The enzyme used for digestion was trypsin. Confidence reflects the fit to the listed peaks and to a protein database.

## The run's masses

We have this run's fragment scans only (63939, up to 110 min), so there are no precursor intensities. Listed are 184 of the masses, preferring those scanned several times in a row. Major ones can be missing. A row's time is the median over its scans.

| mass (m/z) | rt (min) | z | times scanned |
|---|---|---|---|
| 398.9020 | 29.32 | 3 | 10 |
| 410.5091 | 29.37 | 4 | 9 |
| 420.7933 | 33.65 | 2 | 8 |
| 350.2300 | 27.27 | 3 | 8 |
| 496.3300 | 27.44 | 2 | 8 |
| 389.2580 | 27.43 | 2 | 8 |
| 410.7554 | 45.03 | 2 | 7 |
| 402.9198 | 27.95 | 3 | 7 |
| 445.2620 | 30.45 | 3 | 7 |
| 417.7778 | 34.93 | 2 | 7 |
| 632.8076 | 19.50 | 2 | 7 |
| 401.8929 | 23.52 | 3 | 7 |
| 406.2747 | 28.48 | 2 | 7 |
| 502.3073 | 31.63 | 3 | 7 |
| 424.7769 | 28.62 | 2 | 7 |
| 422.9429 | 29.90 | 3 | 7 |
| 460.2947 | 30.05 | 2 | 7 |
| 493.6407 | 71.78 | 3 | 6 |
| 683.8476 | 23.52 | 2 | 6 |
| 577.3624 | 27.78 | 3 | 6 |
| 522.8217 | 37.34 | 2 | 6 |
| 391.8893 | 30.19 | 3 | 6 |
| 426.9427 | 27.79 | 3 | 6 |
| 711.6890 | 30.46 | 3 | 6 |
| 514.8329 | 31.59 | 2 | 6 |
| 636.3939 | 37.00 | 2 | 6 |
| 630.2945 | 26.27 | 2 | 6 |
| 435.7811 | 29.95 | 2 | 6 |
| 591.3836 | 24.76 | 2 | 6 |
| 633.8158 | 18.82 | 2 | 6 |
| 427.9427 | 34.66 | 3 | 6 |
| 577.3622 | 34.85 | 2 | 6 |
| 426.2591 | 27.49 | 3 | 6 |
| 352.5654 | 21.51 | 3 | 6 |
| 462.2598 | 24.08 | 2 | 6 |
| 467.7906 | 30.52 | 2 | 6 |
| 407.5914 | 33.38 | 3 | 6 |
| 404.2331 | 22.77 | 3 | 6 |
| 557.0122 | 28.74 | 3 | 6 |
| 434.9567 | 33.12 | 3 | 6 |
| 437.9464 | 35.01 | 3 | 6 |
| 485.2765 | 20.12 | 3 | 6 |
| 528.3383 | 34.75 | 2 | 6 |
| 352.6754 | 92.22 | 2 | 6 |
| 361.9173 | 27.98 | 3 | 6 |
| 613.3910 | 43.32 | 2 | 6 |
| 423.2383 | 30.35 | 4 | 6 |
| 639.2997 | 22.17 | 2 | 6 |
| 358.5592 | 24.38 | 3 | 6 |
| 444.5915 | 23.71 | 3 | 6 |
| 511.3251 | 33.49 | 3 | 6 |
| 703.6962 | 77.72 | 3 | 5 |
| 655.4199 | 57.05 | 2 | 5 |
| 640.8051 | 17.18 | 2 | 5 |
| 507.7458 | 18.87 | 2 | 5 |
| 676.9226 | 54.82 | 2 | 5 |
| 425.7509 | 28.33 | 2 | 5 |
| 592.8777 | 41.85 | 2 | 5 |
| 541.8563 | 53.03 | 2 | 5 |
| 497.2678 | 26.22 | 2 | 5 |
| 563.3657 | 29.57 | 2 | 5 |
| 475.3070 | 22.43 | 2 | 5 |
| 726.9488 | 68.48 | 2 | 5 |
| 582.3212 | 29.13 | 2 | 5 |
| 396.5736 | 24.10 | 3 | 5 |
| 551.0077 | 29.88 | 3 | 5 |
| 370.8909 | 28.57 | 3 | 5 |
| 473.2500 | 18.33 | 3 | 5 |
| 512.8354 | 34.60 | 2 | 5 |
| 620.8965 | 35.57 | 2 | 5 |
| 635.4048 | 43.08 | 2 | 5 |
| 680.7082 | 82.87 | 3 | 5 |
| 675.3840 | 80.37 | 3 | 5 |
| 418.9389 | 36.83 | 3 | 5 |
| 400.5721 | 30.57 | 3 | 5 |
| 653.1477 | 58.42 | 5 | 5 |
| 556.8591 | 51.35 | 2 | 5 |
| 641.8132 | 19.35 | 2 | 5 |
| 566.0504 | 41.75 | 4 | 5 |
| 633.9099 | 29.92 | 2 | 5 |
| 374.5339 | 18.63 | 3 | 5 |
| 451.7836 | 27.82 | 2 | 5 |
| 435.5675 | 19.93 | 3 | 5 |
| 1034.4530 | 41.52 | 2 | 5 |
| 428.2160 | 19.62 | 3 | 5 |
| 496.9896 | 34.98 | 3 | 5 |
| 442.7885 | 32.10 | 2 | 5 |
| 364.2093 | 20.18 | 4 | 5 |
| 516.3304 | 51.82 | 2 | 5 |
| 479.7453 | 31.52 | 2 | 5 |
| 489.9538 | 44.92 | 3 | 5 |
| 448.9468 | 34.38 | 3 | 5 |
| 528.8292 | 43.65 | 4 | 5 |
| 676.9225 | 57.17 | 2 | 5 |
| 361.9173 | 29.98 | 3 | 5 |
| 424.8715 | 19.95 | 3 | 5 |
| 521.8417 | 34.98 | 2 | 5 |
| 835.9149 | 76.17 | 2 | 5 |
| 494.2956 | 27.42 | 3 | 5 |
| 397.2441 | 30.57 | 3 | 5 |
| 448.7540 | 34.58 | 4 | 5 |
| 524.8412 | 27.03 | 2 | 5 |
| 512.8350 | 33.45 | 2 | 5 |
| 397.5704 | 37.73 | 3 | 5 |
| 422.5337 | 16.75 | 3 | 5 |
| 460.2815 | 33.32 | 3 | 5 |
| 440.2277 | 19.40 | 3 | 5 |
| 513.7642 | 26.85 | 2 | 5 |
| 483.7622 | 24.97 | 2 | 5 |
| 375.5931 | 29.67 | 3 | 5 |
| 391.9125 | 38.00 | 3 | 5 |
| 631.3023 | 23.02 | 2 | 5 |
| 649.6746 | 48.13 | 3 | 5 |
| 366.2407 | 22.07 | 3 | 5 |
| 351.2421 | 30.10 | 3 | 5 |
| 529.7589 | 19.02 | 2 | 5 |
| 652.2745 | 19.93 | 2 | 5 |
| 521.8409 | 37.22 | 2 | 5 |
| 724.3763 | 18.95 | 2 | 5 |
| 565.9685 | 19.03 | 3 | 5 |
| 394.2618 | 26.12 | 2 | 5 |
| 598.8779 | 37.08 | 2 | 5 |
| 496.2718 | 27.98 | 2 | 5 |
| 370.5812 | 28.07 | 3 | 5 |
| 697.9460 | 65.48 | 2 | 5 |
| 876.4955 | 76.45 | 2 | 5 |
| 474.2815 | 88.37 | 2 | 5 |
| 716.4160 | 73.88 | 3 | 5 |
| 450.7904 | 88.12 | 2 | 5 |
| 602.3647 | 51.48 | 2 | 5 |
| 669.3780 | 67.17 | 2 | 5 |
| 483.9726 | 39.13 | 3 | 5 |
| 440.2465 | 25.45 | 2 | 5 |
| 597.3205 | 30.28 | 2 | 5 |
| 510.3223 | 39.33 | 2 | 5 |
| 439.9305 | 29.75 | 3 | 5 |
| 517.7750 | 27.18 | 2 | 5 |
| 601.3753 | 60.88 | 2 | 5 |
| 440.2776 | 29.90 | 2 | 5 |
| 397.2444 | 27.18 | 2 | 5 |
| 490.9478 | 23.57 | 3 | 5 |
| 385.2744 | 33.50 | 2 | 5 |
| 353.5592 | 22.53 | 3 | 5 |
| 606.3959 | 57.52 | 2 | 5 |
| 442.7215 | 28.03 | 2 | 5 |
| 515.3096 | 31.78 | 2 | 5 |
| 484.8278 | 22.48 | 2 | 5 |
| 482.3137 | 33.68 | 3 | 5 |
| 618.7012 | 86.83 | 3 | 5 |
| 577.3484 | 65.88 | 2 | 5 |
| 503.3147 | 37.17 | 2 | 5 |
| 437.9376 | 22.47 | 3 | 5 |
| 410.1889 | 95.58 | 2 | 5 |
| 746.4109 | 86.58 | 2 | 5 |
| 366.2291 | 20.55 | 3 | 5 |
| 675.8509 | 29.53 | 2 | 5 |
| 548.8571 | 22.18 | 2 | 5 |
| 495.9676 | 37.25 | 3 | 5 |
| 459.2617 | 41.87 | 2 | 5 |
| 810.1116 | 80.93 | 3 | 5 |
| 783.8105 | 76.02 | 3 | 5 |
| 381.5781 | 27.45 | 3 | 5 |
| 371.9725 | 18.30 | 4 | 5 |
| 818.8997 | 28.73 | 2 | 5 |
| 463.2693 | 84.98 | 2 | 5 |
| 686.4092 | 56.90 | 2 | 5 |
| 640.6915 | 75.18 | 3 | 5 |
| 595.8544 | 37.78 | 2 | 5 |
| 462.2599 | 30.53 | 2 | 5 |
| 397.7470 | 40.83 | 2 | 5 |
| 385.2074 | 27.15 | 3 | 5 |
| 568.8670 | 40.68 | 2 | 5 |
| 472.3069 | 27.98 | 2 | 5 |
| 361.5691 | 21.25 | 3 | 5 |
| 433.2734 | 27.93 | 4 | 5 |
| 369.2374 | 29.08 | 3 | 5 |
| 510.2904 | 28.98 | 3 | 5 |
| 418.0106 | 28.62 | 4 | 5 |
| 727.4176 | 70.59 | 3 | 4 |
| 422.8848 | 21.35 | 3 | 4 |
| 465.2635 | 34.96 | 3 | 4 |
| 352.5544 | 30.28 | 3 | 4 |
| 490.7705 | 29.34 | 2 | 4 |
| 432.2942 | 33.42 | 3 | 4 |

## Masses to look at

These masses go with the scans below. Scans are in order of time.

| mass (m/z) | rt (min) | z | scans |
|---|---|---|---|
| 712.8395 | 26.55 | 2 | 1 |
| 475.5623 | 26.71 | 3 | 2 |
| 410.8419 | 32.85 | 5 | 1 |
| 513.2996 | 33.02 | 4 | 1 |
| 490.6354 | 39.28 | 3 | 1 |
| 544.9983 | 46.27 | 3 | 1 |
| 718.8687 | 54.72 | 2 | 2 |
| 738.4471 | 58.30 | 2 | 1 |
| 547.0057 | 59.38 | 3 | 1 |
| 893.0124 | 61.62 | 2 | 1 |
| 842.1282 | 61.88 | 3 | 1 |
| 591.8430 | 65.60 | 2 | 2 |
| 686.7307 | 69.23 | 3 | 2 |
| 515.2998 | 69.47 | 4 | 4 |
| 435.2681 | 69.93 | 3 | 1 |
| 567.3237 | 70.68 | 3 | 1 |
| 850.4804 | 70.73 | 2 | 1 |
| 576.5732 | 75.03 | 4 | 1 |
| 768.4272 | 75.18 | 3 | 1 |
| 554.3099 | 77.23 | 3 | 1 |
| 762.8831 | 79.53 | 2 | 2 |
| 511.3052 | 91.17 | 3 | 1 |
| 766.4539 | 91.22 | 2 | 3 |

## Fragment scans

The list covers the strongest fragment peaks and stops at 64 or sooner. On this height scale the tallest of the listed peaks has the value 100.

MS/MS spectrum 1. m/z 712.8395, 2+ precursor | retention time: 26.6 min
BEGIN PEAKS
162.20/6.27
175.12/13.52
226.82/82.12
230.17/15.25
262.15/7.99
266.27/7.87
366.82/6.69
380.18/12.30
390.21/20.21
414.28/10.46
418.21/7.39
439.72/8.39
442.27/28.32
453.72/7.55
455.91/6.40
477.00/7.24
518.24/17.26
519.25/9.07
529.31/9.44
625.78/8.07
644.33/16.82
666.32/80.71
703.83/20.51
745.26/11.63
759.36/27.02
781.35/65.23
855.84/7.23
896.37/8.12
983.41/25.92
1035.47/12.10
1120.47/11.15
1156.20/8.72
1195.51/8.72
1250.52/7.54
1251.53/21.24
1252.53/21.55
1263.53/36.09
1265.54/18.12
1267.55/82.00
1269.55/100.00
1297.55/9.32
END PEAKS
Ions assigned: 666.32: y5, 781.35: y6, 442.27: b1, 759.36: b4, 983.41: y8, 703.83: p-H2O 2+, 390.21: y3, 518.24: b6 2+, 644.33: b3, 175.12: y1, 380.18: b4 2+, 1035.47: b6, 414.28: a1, 529.31: b2, 519.25: y4, 896.37: y7, 625.78: b8 2+, 262.15: y2, 453.72: b5 2+
Potential peptides:
- [TMTpro]-HSDDFEQSR [99%]

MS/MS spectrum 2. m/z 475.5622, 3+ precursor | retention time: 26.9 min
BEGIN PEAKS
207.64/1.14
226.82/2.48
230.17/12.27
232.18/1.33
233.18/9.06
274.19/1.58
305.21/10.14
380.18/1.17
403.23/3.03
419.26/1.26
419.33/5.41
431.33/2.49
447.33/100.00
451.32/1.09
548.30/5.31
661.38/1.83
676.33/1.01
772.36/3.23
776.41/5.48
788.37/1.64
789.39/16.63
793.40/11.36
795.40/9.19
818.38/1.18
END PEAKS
Ions assigned: 305.21: tag ion, 380.18: b4 2+
Potential peptides:
- [TMTpro]-HSDDFEQSR [60%]

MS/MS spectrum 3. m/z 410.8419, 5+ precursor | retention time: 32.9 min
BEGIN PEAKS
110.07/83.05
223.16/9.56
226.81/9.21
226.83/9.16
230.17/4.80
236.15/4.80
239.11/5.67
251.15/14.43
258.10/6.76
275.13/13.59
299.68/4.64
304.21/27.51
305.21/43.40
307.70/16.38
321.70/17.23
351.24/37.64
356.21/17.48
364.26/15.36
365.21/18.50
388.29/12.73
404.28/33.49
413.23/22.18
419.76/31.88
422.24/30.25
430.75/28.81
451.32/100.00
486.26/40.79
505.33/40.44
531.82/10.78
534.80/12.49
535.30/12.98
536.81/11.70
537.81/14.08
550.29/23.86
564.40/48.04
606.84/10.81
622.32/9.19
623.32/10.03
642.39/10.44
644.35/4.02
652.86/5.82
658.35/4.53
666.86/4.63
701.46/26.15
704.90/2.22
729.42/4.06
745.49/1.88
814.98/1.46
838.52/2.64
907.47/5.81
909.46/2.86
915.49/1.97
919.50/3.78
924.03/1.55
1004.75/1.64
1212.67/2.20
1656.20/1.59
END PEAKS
Ions assigned: 451.32: y1, 110.07: H immonium, 564.40: y2, 305.21: tag ion, 486.26: b6 2+, 505.33: b2, 351.24: y3 2+, 404.28: b1, 419.76: y4 2+, 422.24: b5 2+, 701.46: y3, 550.29: b7 2+, 413.23: b5-H2O 2+, 365.21: b4 2+, 356.21: b4-H2O 2+, 321.70: b3 2+, 251.15: internal-IH, 275.13: internal-HH, 606.84: b8 2+, 531.82: y6-NH3 2+, 642.39: b3, 223.16: internal-IH-CO, 239.11: internal-TH, 729.42: b4, 838.52: y4, 704.90: y9 2+, 1212.67: b8
Potential peptides:
- [TMTpro]-VTHSNQQIHHIK[TMTpro] [99%]

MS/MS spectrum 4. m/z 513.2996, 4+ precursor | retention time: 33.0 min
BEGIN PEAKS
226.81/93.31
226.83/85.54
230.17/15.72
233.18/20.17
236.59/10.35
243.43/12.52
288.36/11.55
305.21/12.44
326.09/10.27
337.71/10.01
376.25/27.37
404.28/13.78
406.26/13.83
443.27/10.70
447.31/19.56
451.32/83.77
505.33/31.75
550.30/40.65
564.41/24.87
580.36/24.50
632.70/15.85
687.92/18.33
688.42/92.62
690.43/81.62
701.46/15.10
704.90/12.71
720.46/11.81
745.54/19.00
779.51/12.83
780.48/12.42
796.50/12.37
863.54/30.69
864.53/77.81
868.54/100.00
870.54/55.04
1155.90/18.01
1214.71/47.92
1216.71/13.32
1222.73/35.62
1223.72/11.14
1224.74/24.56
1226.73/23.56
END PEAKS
The same neutral mass as scan 3, at another charge and at about the same time. Shared peaks include scan 3's b1, b2, b7 2+, y1, y2, y3 and y9 2+.
Ions assigned: 451.32: y1, 550.30: b7 2+, 505.33: b2, 564.41: y2, 701.46: y3, 404.28: b1, 704.90: y9 2+, 305.21: tag ion
Potential peptides:
- [TMTpro]-VTHSNQQIHHIK[TMTpro] [99%]

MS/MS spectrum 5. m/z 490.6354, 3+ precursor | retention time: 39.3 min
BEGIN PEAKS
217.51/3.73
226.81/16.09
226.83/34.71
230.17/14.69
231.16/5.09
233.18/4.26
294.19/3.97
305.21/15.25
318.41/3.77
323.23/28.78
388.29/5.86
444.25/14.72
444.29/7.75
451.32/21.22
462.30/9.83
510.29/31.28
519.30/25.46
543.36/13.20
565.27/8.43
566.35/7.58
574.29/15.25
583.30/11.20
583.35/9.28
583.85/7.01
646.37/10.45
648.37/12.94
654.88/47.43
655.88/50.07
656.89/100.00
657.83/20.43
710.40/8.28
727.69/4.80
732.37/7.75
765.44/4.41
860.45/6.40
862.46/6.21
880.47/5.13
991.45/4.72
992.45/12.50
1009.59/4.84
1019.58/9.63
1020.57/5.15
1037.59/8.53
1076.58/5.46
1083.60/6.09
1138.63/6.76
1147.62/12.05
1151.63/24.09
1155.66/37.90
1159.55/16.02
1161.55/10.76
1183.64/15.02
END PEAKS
Ions assigned: 510.29: b7 2+, 451.32: y1, 305.21: tag ion, 543.36: b2-NH3, 1019.58: b7, 710.40: y4, 566.35: y2, 231.16: b1 2+, 1009.59: y7
Potential peptides:
- [TMTpro]-RVLSSGDK[TMTpro] [90%]

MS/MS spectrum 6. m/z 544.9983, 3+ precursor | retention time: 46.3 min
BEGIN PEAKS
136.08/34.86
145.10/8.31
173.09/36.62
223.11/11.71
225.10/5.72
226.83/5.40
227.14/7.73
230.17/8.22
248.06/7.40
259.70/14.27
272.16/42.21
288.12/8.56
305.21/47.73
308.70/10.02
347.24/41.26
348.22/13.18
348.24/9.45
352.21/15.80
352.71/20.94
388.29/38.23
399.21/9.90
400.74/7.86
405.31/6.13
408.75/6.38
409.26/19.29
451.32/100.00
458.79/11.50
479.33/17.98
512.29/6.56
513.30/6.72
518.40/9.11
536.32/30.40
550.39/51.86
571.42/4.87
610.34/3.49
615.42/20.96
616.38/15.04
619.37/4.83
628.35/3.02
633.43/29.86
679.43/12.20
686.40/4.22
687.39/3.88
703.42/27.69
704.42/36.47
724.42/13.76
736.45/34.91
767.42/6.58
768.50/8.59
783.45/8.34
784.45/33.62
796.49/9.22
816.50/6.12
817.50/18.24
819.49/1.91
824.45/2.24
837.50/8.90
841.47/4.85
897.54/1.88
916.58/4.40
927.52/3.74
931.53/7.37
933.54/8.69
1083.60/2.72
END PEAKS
Ions assigned: 451.32: y1, 550.39: y2, 305.21: tag ion, 736.45: y4, 136.08: Y immonium, 633.43: b3, 615.42: b3-H2O, 679.43: y3, 796.49: b4, 518.40: a2, 837.50: y5, 768.50: a4, 288.12: internal-TGE, 405.31: a1, 1083.60: b7, 819.49: y5-H2O, 897.54: b5
Potential peptides:
- K[TMTpro]LSYTGEVK[TMTpro] [70%]
- [TMTpro]-KLSYTGEVK[TMTpro] [20%]
The peaks do not settle the modification site.

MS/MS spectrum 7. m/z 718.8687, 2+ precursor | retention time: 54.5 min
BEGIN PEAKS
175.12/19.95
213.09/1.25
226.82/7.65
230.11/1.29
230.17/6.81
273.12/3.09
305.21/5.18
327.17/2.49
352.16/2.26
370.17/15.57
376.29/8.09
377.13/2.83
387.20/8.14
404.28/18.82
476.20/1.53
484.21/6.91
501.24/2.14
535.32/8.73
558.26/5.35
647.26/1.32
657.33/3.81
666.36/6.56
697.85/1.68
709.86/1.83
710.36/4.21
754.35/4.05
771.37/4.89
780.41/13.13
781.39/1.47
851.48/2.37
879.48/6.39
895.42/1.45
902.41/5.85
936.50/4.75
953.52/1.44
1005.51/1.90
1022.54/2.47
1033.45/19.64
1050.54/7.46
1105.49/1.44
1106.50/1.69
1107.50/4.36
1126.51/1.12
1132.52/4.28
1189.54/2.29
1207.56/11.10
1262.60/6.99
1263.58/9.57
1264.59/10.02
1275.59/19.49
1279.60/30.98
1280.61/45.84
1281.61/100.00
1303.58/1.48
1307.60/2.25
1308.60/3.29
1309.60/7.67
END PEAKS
Ions assigned: 175.12: y1, 1033.45: y9, 404.28: b1, 370.17: y3-NH3, 780.41: b4, 535.32: b2, 387.20: y3, 376.29: a1, 1050.54: b7, 484.21: y4-NH3, 666.36: b3, 879.48: b5, 902.41: y8, 558.26: y5, 305.21: tag ion, 771.37: y7, 936.50: b6, 710.36: p-NH3 2+, 754.35: y7-NH3, 657.33: y6, 273.12: y2-NH3, 377.13: internal-MMN, 1022.54: a7, 851.48: a5, 501.24: y4, 709.86: p-H2O 2+, 476.20: internal-MMNV
Potential peptides:
- [TMTpro]-VMMNVGNPDR [99%]

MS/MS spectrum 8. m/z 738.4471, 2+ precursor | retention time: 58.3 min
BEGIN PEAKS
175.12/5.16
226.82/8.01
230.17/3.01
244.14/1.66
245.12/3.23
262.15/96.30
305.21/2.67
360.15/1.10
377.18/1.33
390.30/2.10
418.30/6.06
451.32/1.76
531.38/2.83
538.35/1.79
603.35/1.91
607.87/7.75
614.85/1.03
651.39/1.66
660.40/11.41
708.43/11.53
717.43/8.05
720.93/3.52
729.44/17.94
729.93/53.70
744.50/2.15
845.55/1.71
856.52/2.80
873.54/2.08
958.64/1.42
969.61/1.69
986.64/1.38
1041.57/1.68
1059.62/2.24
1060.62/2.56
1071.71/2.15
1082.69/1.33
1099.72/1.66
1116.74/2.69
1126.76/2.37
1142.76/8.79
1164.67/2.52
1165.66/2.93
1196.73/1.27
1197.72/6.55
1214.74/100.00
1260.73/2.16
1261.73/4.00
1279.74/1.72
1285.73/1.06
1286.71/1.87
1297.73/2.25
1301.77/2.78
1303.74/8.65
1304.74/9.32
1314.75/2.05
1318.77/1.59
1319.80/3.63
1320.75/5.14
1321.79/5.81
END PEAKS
Ions assigned: 1214.74: b8, 262.15: y2, 729.93: p-NH3 2+, 729.44: p-H2O 2+, 607.87: b8 2+, 1197.72: b8-NH3, 418.30: b1, 175.12: y1, 245.12: y2-NH3, 531.38: b2, 856.52: b5-NH3, 1301.77: b9, 305.21: tag ion, 1071.71: a7, 744.50: b4, 390.30: a1, 873.54: b5, 603.35: y5, 845.55: a5, 969.61: b6-NH3, 1041.57: y9-NH3, 651.39: b9 2+, 1099.72: b7, 244.14: y2-H2O, 958.64: a6, 986.64: b6, 1082.69: b7-NH3, 377.18: y3, 1196.73: b8-H2O, 360.15: y3-NH3
Potential peptides:
- [TMTpro]-IIGREIIDSR [99%]

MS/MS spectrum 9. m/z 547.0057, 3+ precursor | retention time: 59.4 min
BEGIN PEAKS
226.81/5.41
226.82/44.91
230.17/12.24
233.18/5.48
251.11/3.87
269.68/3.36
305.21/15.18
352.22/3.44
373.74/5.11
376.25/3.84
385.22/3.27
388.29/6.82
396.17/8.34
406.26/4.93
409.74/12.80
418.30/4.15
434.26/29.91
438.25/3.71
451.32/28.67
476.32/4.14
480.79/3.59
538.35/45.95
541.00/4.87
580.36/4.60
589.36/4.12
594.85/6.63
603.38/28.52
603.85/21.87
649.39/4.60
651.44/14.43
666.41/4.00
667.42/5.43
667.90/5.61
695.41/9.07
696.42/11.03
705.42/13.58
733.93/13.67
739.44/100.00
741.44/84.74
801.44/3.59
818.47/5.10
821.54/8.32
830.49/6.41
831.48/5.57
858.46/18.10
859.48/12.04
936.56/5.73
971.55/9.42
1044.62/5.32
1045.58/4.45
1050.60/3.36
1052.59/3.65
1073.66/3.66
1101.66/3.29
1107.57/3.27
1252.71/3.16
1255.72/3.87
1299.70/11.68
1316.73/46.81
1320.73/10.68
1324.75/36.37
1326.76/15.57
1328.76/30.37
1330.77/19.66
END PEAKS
Ions assigned: 538.35: y2, 434.26: b1, 451.32: y1, 603.38: y8 2+, 858.46: b5-NH3, 305.21: tag ion, 651.44: y3, 409.74: b4 2+, 971.55: b6-NH3, 821.54: y5, 594.85: b8 2+, 936.56: y6, 818.47: b4, 406.26: a1, 541.00: p-H2O 3+, 438.25: b5 2+, 1073.66: a7, 801.44: b4-NH3, 352.22: b3 2+, 269.68: y2 2+, 1101.66: b7, 385.22: internal-LRD
Potential peptides:
- [TMTpro]-ELRDGLLSK[TMTpro] [99%]

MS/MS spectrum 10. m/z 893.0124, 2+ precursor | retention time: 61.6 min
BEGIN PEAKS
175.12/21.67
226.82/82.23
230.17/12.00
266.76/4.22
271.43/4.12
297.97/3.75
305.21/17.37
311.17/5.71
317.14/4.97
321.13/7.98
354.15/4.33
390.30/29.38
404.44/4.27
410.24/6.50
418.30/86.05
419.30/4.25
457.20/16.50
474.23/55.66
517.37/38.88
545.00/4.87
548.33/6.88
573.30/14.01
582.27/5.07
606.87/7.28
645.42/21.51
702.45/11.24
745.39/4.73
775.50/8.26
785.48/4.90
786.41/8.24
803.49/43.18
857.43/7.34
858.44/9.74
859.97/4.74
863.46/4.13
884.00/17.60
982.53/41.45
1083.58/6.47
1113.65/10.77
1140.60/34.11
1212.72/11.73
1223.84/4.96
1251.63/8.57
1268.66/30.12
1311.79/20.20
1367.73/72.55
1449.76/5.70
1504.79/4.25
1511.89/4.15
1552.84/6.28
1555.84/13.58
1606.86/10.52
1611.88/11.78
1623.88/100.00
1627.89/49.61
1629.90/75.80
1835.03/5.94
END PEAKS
Ions assigned: 418.30: b1, 1367.73: y13, 474.23: y4, 803.49: b5, 982.53: y9, 517.37: b2, 1140.60: y11, 1268.66: y12, 390.30: a1, 175.12: y1, 645.42: b3, 1311.79: b10, 884.00: p-H2O 2+, 305.21: tag ion, 457.20: y4-NH3, 573.30: y5, 1212.72: b9, 702.45: b4, 1113.65: b8, 1251.63: y12-NH3, 775.50: a5, 786.41: y7, 410.24: internal-PVNV, 1083.58: y10, 311.17: internal-PVN, 785.48: b5-H2O
Potential peptides:
- [TMTpro]-IVQGTPVNVVPSDR [99%]

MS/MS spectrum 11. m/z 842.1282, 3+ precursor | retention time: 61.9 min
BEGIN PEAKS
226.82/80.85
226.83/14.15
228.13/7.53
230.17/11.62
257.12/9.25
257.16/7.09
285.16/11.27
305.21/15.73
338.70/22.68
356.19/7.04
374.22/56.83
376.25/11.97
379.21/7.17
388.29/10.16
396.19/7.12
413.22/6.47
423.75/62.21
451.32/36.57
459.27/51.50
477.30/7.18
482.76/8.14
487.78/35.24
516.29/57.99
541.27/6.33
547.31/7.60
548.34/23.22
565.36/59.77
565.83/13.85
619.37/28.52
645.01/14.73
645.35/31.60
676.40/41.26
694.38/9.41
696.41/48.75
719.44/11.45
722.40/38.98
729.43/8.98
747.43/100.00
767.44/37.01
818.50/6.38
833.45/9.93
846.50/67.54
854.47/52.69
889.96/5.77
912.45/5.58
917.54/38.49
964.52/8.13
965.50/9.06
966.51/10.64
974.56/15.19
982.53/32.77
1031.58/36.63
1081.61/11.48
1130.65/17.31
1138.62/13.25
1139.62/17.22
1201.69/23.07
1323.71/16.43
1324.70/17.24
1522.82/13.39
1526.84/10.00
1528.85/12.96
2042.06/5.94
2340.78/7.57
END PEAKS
Ions assigned: 747.43: b6, 846.50: b7, 565.36: y2, 854.47: y5, 696.41: y3, 676.40: b5, 917.54: b8, 767.44: y4, 1031.58: b10, 451.32: y1, 982.53: y6, 619.37: b4, 548.34: b3, 1201.69: b12, 1130.65: b11, 1324.70: y10 isotope, 1139.62: y8 isotope, 1323.71: y10, 305.21: tag ion, 974.56: b9, 1138.62: y8, 376.25: b1, 1081.61: y7, 719.44: a6, 285.16: internal-QGV, 966.51: y6-NH3 isotope, 257.12: internal-AGQ, 965.50: y6-NH3, 482.76: y6-H2O 2+, 964.52: y6-H2O, 228.13: internal-VQ, 477.30: b2, 356.19: internal-VAGQ, 413.22: internal-QGVQ
Potential peptides:
- [TMTpro]-ATAAGAVAGGVAGQGVQSAMNK[TMTpro] [99%]

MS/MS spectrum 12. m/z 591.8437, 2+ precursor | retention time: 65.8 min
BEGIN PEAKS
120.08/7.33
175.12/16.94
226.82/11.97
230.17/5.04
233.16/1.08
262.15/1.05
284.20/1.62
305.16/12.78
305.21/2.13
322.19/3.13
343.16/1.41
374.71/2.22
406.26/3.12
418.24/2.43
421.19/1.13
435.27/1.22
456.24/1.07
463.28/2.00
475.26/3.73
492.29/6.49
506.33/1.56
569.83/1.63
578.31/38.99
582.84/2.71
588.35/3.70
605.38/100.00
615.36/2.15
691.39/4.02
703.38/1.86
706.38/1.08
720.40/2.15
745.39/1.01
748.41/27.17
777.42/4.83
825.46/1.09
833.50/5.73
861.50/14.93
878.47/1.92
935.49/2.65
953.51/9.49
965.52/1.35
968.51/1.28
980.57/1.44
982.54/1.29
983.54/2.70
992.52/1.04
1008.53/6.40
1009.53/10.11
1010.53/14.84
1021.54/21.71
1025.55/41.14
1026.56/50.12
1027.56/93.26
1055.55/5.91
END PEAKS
Ions assigned: 605.38: y5, 578.31: b3, 748.41: b5, 175.12: y1, 861.50: b6, 305.16: y2-NH3, 120.08: F immonium, 492.29: y4, 833.50: a6, 777.42: y7, 691.39: b4, 475.26: y4-NH3, 588.35: y5-NH3, 322.19: y2, 406.26: b1, 582.84: p-H2O 2+, 418.24: y3-NH3, 720.40: y6, 305.21: tag ion, 463.28: b2, 703.38: y6-NH3, 284.20: internal-IGL, 343.16: internal-GDIG, 435.27: y3
Potential peptides:
- [TMTpro]-TGDIGLFR [99%]

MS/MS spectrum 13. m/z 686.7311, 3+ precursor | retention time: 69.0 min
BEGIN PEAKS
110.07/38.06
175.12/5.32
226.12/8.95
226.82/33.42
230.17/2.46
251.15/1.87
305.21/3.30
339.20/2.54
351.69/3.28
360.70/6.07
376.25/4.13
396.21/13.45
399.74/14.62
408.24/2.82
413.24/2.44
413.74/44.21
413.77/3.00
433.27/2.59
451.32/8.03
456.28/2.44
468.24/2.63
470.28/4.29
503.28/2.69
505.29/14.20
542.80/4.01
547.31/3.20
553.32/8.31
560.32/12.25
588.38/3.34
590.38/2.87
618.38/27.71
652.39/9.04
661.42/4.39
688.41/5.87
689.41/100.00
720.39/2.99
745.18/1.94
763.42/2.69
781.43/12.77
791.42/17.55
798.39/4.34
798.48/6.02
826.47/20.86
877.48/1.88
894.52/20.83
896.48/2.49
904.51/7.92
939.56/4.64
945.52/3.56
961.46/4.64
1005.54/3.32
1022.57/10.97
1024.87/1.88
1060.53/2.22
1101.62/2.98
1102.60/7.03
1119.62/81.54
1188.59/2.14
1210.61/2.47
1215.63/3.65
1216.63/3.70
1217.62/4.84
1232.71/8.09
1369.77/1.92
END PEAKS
Ions assigned: 689.41: b4, 1119.62: y10, 413.74: b5 2+, 110.07: H immonium, 618.38: b3, 826.47: b5, 894.52: y8, 505.29: b2, 781.43: y7, 560.32: y10 2+, 1022.57: y9, 652.39: y6, 226.12: internal-PQ, 553.32: y5, 1232.71: y11, 1102.60: y10-NH3, 798.48: a5, 175.12: y1, 939.56: b6, 661.42: a4, 470.28: b6 2+, 376.25: b1, 1005.54: y9-NH3, 305.21: tag ion, 1101.62: y10-H2O, 590.38: a3, 408.24: y3-NH3, 763.42: y7-H2O, 503.28: y9-NH3 2+, 468.24: internal-PQLE, 339.20: internal-LPQ, 1369.77: y12, 877.48: y8-NH3, 251.15: internal-HL
Potential peptides:
- [TMTpro]-AELAHLPQLEVGAHLR [99%]

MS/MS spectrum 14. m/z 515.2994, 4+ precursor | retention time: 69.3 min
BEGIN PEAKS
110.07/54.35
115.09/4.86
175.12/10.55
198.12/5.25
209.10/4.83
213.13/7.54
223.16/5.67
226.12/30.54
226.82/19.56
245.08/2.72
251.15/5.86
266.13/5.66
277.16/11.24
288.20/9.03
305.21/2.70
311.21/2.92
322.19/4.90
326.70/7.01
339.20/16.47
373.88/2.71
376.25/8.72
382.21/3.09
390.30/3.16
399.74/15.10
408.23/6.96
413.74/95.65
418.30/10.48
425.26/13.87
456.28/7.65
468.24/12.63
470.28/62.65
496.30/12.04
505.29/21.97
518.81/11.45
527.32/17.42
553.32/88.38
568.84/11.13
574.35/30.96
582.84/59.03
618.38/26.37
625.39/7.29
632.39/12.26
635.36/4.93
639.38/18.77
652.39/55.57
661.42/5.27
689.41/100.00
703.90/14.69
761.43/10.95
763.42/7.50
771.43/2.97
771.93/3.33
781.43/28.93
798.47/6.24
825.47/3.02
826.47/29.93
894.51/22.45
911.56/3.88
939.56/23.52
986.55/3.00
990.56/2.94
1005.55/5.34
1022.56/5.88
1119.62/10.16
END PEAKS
The same neutral mass as scan 13, in a different charge state and at about the same time. Recurring here: that scan's b6 2+, y1, y5, y6, y7, y8, y9 and y10.
Ions assigned: 689.41: b4, 413.74: b5 2+, 553.32: y5, 470.28: b6 2+, 582.84: b8 2+, 652.39: y6, 110.07: H immonium, 226.12: internal-PQ, 826.47: b5, 781.43: y7, 618.38: b3, 939.56: b6, 894.51: y8, 505.29: b2, 639.38: b9 2+, 339.20: internal-LPQ, 703.90: b10 2+, 425.26: y3, 468.24: internal-PQLE, 496.30: y4, 518.81: b7 2+, 277.16: y5 2+, 175.12: y1, 1119.62: y10, 288.20: y2, 376.25: b1, 213.13: y3 2+, 763.42: y7-H2O, 326.70: y6 2+, 408.23: y3-NH3, 798.47: a5, 1022.56: y9, 251.15: internal-HL, 223.16: internal-HL-CO, 266.13: internal-GAH, 1005.55: y9-NH3, 661.42: a4, 198.12: internal-PQ-CO, 635.36: y6-NH3, 322.19: internal-LAH, 209.10: internal-AH, 911.56: a6, 382.21: y7-H2O 2+, 373.88: y10 3+, 305.21: tag ion
Potential peptides:
- [TMTpro]-AELAHLPQLEVGAHLR [99%]

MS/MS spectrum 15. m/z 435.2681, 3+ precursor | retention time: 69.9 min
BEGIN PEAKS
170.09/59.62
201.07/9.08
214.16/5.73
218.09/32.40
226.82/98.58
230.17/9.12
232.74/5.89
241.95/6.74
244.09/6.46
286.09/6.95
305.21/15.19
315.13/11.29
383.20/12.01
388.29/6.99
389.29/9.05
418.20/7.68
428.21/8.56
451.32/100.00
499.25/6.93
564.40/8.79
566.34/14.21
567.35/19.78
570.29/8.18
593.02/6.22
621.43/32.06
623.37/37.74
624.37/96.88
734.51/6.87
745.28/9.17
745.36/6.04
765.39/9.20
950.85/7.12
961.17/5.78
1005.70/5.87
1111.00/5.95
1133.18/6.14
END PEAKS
Ions assigned: 451.32: y1, 621.43: y3, 305.21: tag ion, 564.40: y2, 428.21: b5, 570.29: b7, 499.25: b6, 734.51: y4, 244.09: b3
Potential peptides:
- AGDIAAAIGLK[TMTpro] [99%]

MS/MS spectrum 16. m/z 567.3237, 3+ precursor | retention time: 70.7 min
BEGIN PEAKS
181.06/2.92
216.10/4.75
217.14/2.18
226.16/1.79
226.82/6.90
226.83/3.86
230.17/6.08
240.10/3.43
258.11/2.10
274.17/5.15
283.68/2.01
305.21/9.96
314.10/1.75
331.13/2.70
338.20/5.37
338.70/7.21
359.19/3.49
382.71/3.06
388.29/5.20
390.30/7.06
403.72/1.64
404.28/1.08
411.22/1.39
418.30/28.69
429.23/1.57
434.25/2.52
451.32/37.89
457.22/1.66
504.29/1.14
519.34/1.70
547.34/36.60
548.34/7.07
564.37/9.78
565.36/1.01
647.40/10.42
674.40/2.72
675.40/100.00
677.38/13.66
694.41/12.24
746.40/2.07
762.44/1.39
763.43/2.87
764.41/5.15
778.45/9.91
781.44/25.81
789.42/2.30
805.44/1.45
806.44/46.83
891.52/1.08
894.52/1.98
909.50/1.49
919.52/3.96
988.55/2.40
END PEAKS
Ions assigned: 675.40: b3, 806.44: b4, 451.32: y1, 547.34: b2, 418.30: b1, 781.44: y4, 677.38: y3-NH3, 694.41: y3, 647.40: a3, 305.21: tag ion, 778.45: a4, 338.70: y3-H2O 2+, 548.34: y2-H2O, 390.30: a1, 764.41: y4-NH3, 216.10: internal-SQ, 919.52: b5, 240.10: internal-EQ-H2O, 382.71: y4-NH3 2+, 763.43: y4-H2O, 331.13: internal-SQD, 988.55: b6-H2O, 789.42: b4-NH3, 258.11: internal-EQ, 283.68: y2 2+, 894.52: y5, 226.16: y1 2+, 519.34: a2, 891.52: a5
Potential peptides:
- [TMTpro]-IEQMLSQDK[TMTpro] [99%]

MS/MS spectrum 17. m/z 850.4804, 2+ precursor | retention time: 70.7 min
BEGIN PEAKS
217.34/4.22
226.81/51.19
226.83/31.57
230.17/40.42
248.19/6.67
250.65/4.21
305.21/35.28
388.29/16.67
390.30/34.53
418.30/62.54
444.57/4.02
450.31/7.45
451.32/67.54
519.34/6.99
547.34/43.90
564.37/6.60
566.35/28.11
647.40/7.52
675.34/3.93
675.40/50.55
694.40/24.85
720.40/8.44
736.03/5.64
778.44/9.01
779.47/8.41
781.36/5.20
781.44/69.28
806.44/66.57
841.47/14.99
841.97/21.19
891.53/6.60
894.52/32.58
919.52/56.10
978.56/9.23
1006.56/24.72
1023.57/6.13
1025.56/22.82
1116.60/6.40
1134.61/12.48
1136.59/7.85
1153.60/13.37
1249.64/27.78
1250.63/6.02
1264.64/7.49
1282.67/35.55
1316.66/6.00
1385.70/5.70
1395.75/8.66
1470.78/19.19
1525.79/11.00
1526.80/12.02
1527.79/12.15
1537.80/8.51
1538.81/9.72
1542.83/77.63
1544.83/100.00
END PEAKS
The same neutral mass as scan 16, at another charge and at about the same time. The peaks in common include scan 16's b2, b3, b4, b5, y1, y3, y4 and y5.
Ions assigned: 781.44: y4, 451.32: y1, 806.44: b4, 418.30: b1, 919.52: b5, 675.40: b3, 547.34: b2, 1282.67: y8, 305.21: tag ion, 390.30: a1, 894.52: y5, 566.35: y2, 1249.64: b8, 694.40: y3, 1006.56: b6, 1025.56: y6, 841.97: p-NH3 2+, 841.47: p-H2O 2+, 1134.61: b7, 978.56: a6, 778.44: a4, 1136.59: y7-NH3, 647.40: a3, 519.34: a2, 891.53: a5, 1116.60: b7-H2O
Potential peptides:
- [TMTpro]-IEQMLSQDK[TMTpro] [99%]

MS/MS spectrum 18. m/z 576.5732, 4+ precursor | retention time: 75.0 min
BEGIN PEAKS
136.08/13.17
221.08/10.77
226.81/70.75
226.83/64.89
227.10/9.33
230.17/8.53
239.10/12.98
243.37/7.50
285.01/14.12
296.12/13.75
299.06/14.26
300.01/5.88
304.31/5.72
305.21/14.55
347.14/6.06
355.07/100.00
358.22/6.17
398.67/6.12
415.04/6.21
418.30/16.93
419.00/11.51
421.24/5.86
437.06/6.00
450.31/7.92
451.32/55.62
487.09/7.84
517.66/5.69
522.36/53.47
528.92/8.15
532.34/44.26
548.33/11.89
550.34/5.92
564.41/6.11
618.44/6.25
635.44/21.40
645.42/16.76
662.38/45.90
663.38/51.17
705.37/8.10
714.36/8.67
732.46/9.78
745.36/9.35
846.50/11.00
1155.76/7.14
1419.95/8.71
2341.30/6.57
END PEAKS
Ions assigned: 451.32: y1, 522.36: y2, 532.34: b2, 635.44: y3, 418.30: b1, 645.42: b3, 305.21: tag ion, 136.08: Y immonium, 846.50: b5, 732.46: b4
Potential peptides:
- [TMTpro]-INISNYSSNEELLAK[TMTpro] [99%]

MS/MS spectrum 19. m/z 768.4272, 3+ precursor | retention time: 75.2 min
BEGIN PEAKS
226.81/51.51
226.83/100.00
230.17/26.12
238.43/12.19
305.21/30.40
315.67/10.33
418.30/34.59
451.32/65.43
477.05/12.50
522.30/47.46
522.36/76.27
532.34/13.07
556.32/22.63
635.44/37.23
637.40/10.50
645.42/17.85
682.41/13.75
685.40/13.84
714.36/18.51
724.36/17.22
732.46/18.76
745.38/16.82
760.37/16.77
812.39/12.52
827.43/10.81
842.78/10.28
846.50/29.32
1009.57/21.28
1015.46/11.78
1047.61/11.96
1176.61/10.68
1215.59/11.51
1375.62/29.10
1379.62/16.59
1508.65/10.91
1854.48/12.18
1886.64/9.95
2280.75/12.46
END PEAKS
Same neutral mass as scan 18, in a different charge state and at about the same time. Recurring here: scan 18's b1, b2, b3, b4, b5, y1, y2 and y3.
Ions assigned: 522.36: y2, 451.32: y1, 635.44: y3, 418.30: b1, 305.21: tag ion, 846.50: b5, 1009.57: b6, 732.46: b4, 645.42: b3, 532.34: b2
Potential peptides:
- [TMTpro]-INISNYSSNEELLAK[TMTpro] [99%]

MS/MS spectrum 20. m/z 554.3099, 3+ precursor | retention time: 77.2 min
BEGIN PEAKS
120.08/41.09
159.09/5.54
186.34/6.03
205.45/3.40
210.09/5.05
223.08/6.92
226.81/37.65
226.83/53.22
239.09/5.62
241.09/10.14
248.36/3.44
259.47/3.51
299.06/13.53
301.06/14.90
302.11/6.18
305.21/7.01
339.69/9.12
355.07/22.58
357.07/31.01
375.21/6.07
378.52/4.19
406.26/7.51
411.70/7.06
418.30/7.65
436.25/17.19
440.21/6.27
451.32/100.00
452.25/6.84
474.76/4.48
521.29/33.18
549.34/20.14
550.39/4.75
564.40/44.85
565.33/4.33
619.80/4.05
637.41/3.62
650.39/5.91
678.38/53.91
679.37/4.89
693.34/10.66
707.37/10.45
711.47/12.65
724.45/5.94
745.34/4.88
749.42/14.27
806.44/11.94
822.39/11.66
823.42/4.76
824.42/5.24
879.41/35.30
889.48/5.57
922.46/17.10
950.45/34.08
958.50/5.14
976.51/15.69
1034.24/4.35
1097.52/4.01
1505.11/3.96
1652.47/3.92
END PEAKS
Ions assigned: 451.32: y1, 564.40: y2, 120.08: F immonium, 879.41: b5, 950.45: b6, 521.29: b2, 922.46: a6, 711.47: y3, 822.39: b4, 707.37: b3, 406.26: b1, 305.21: tag ion, 302.11: internal-DW, 159.09: W immonium, 679.37: a3, 1097.52: b7
Potential peptides:
- [TMTpro]-TDWDGAFLK[TMTpro] [99%]

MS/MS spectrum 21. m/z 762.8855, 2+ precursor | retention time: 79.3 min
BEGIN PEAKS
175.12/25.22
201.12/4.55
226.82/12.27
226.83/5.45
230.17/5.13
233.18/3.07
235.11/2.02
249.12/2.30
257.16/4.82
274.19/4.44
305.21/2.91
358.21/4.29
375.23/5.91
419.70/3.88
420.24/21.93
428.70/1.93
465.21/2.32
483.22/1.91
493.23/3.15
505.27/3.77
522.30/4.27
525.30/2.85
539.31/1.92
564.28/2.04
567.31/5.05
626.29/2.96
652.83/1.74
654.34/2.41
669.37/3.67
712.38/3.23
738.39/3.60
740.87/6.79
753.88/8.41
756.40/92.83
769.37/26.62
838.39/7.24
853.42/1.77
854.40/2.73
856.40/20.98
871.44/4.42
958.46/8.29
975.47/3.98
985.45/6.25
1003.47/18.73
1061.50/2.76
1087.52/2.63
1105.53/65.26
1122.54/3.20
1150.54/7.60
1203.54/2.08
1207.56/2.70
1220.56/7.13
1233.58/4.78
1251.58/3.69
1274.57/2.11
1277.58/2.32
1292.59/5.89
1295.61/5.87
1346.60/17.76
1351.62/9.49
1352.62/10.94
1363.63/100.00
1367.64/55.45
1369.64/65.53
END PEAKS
Ions assigned: 756.40: y6, 1105.53: y9, 769.37: b4, 175.12: y1, 420.24: b1, 856.40: b5, 1003.47: b6, 753.88: p-H2O 2+, 958.46: y8, 1150.54: b7, 838.39: b5-H2O, 985.45: b6-H2O, 375.23: y3, 567.31: b2, 257.16: y2-NH3, 1233.58: b8-H2O, 201.12: internal-TV, 274.19: y2, 871.44: y7, 358.21: y3-NH3, 522.30: y4, 975.47: a6, 505.27: y4-NH3, 1251.58: b8, 669.37: y5, 738.39: y6-H2O, 1122.54: a7, 305.21: tag ion, 854.40: y7-NH3, 1087.52: y9-H2O, 654.34: b3, 249.12: internal-FT, 235.11: internal-FS, 539.31: a2, 483.22: internal-SFFT, 853.42: y7-H2O
Potential peptides:
- [TMTpro]-DFSDSFFTVR [99%]

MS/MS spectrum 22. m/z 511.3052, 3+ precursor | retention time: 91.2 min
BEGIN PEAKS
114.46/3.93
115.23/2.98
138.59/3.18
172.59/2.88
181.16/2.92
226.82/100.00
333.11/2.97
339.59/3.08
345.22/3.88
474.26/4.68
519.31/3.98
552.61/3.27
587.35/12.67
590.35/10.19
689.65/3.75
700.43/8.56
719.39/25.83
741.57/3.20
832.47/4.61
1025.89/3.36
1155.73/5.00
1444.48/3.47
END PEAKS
Ions assigned: 719.39: b4, 587.35: y5, 590.35: b3, 700.43: y6, 474.26: y4, 832.47: b5, 519.31: b2, 345.22: y3
Potential peptides:
- [TMTpro]-DVAEILLEGLR [99%]

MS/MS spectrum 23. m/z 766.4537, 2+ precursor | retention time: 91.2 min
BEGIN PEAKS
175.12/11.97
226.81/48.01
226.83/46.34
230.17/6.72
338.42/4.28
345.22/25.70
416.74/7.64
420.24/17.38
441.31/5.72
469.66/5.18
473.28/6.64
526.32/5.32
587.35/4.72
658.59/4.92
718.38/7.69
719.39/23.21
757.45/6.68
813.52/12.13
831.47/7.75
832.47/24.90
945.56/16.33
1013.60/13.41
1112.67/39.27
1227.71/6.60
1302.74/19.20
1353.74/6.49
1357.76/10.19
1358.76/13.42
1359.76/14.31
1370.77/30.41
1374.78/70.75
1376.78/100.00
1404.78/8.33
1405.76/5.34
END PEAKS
The same neutral mass as scan 22, at another charge and at about the same time. The peaks in common include scan 22's b4, b5, y3 and y5.
Ions assigned: 1112.67: y10, 345.22: y3, 832.47: b5, 719.39: b4, 420.24: b1, 945.56: b6, 1013.60: y9, 813.52: y7, 175.12: y1, 757.45: p-H2O 2+, 587.35: y5
Potential peptides:
- [TMTpro]-DVAEILLEGLR [99%]

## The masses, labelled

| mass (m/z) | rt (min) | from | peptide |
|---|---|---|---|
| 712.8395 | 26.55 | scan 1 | [TMTpro]-HSDDFEQSR |
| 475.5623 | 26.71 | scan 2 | [TMTpro]-HSDDFEQSR (uncertain) |
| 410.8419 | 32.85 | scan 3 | [TMTpro]-VTHSNQQIHHIK[TMTpro] |
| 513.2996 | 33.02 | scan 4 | [TMTpro]-VTHSNQQIHHIK[TMTpro] |
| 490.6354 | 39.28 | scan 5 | [TMTpro]-RVLSSGDK[TMTpro] |
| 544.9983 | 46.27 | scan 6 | K[TMTpro]LSYTGEVK[TMTpro] (site uncertain) |
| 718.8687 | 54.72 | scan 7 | [TMTpro]-VMMNVGNPDR |
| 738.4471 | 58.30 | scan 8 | [TMTpro]-IIGREIIDSR |
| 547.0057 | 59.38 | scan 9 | [TMTpro]-ELRDGLLSK[TMTpro] |
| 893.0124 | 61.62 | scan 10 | [TMTpro]-IVQGTPVNVVPSDR |
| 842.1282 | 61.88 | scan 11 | [TMTpro]-ATAAGAVAGGVAGQGVQSAMNK[TMTpro] |
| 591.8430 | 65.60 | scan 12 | [TMTpro]-TGDIGLFR |
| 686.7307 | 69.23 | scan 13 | [TMTpro]-AELAHLPQLEVGAHLR |
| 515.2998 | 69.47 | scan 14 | [TMTpro]-AELAHLPQLEVGAHLR |
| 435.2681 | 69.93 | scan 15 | AGDIAAAIGLK[TMTpro] |
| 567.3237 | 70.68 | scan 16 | [TMTpro]-IEQMLSQDK[TMTpro] |
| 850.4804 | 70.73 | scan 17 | [TMTpro]-IEQMLSQDK[TMTpro] |
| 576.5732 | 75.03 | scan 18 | [TMTpro]-INISNYSSNEELLAK[TMTpro] |
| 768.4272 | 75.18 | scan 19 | [TMTpro]-INISNYSSNEELLAK[TMTpro] |
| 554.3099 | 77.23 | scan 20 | [TMTpro]-TDWDGAFLK[TMTpro] |
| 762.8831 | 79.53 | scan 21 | [TMTpro]-DFSDSFFTVR |
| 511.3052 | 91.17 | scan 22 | [TMTpro]-DVAEILLEGLR |
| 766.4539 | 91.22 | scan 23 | [TMTpro]-DVAEILLEGLR |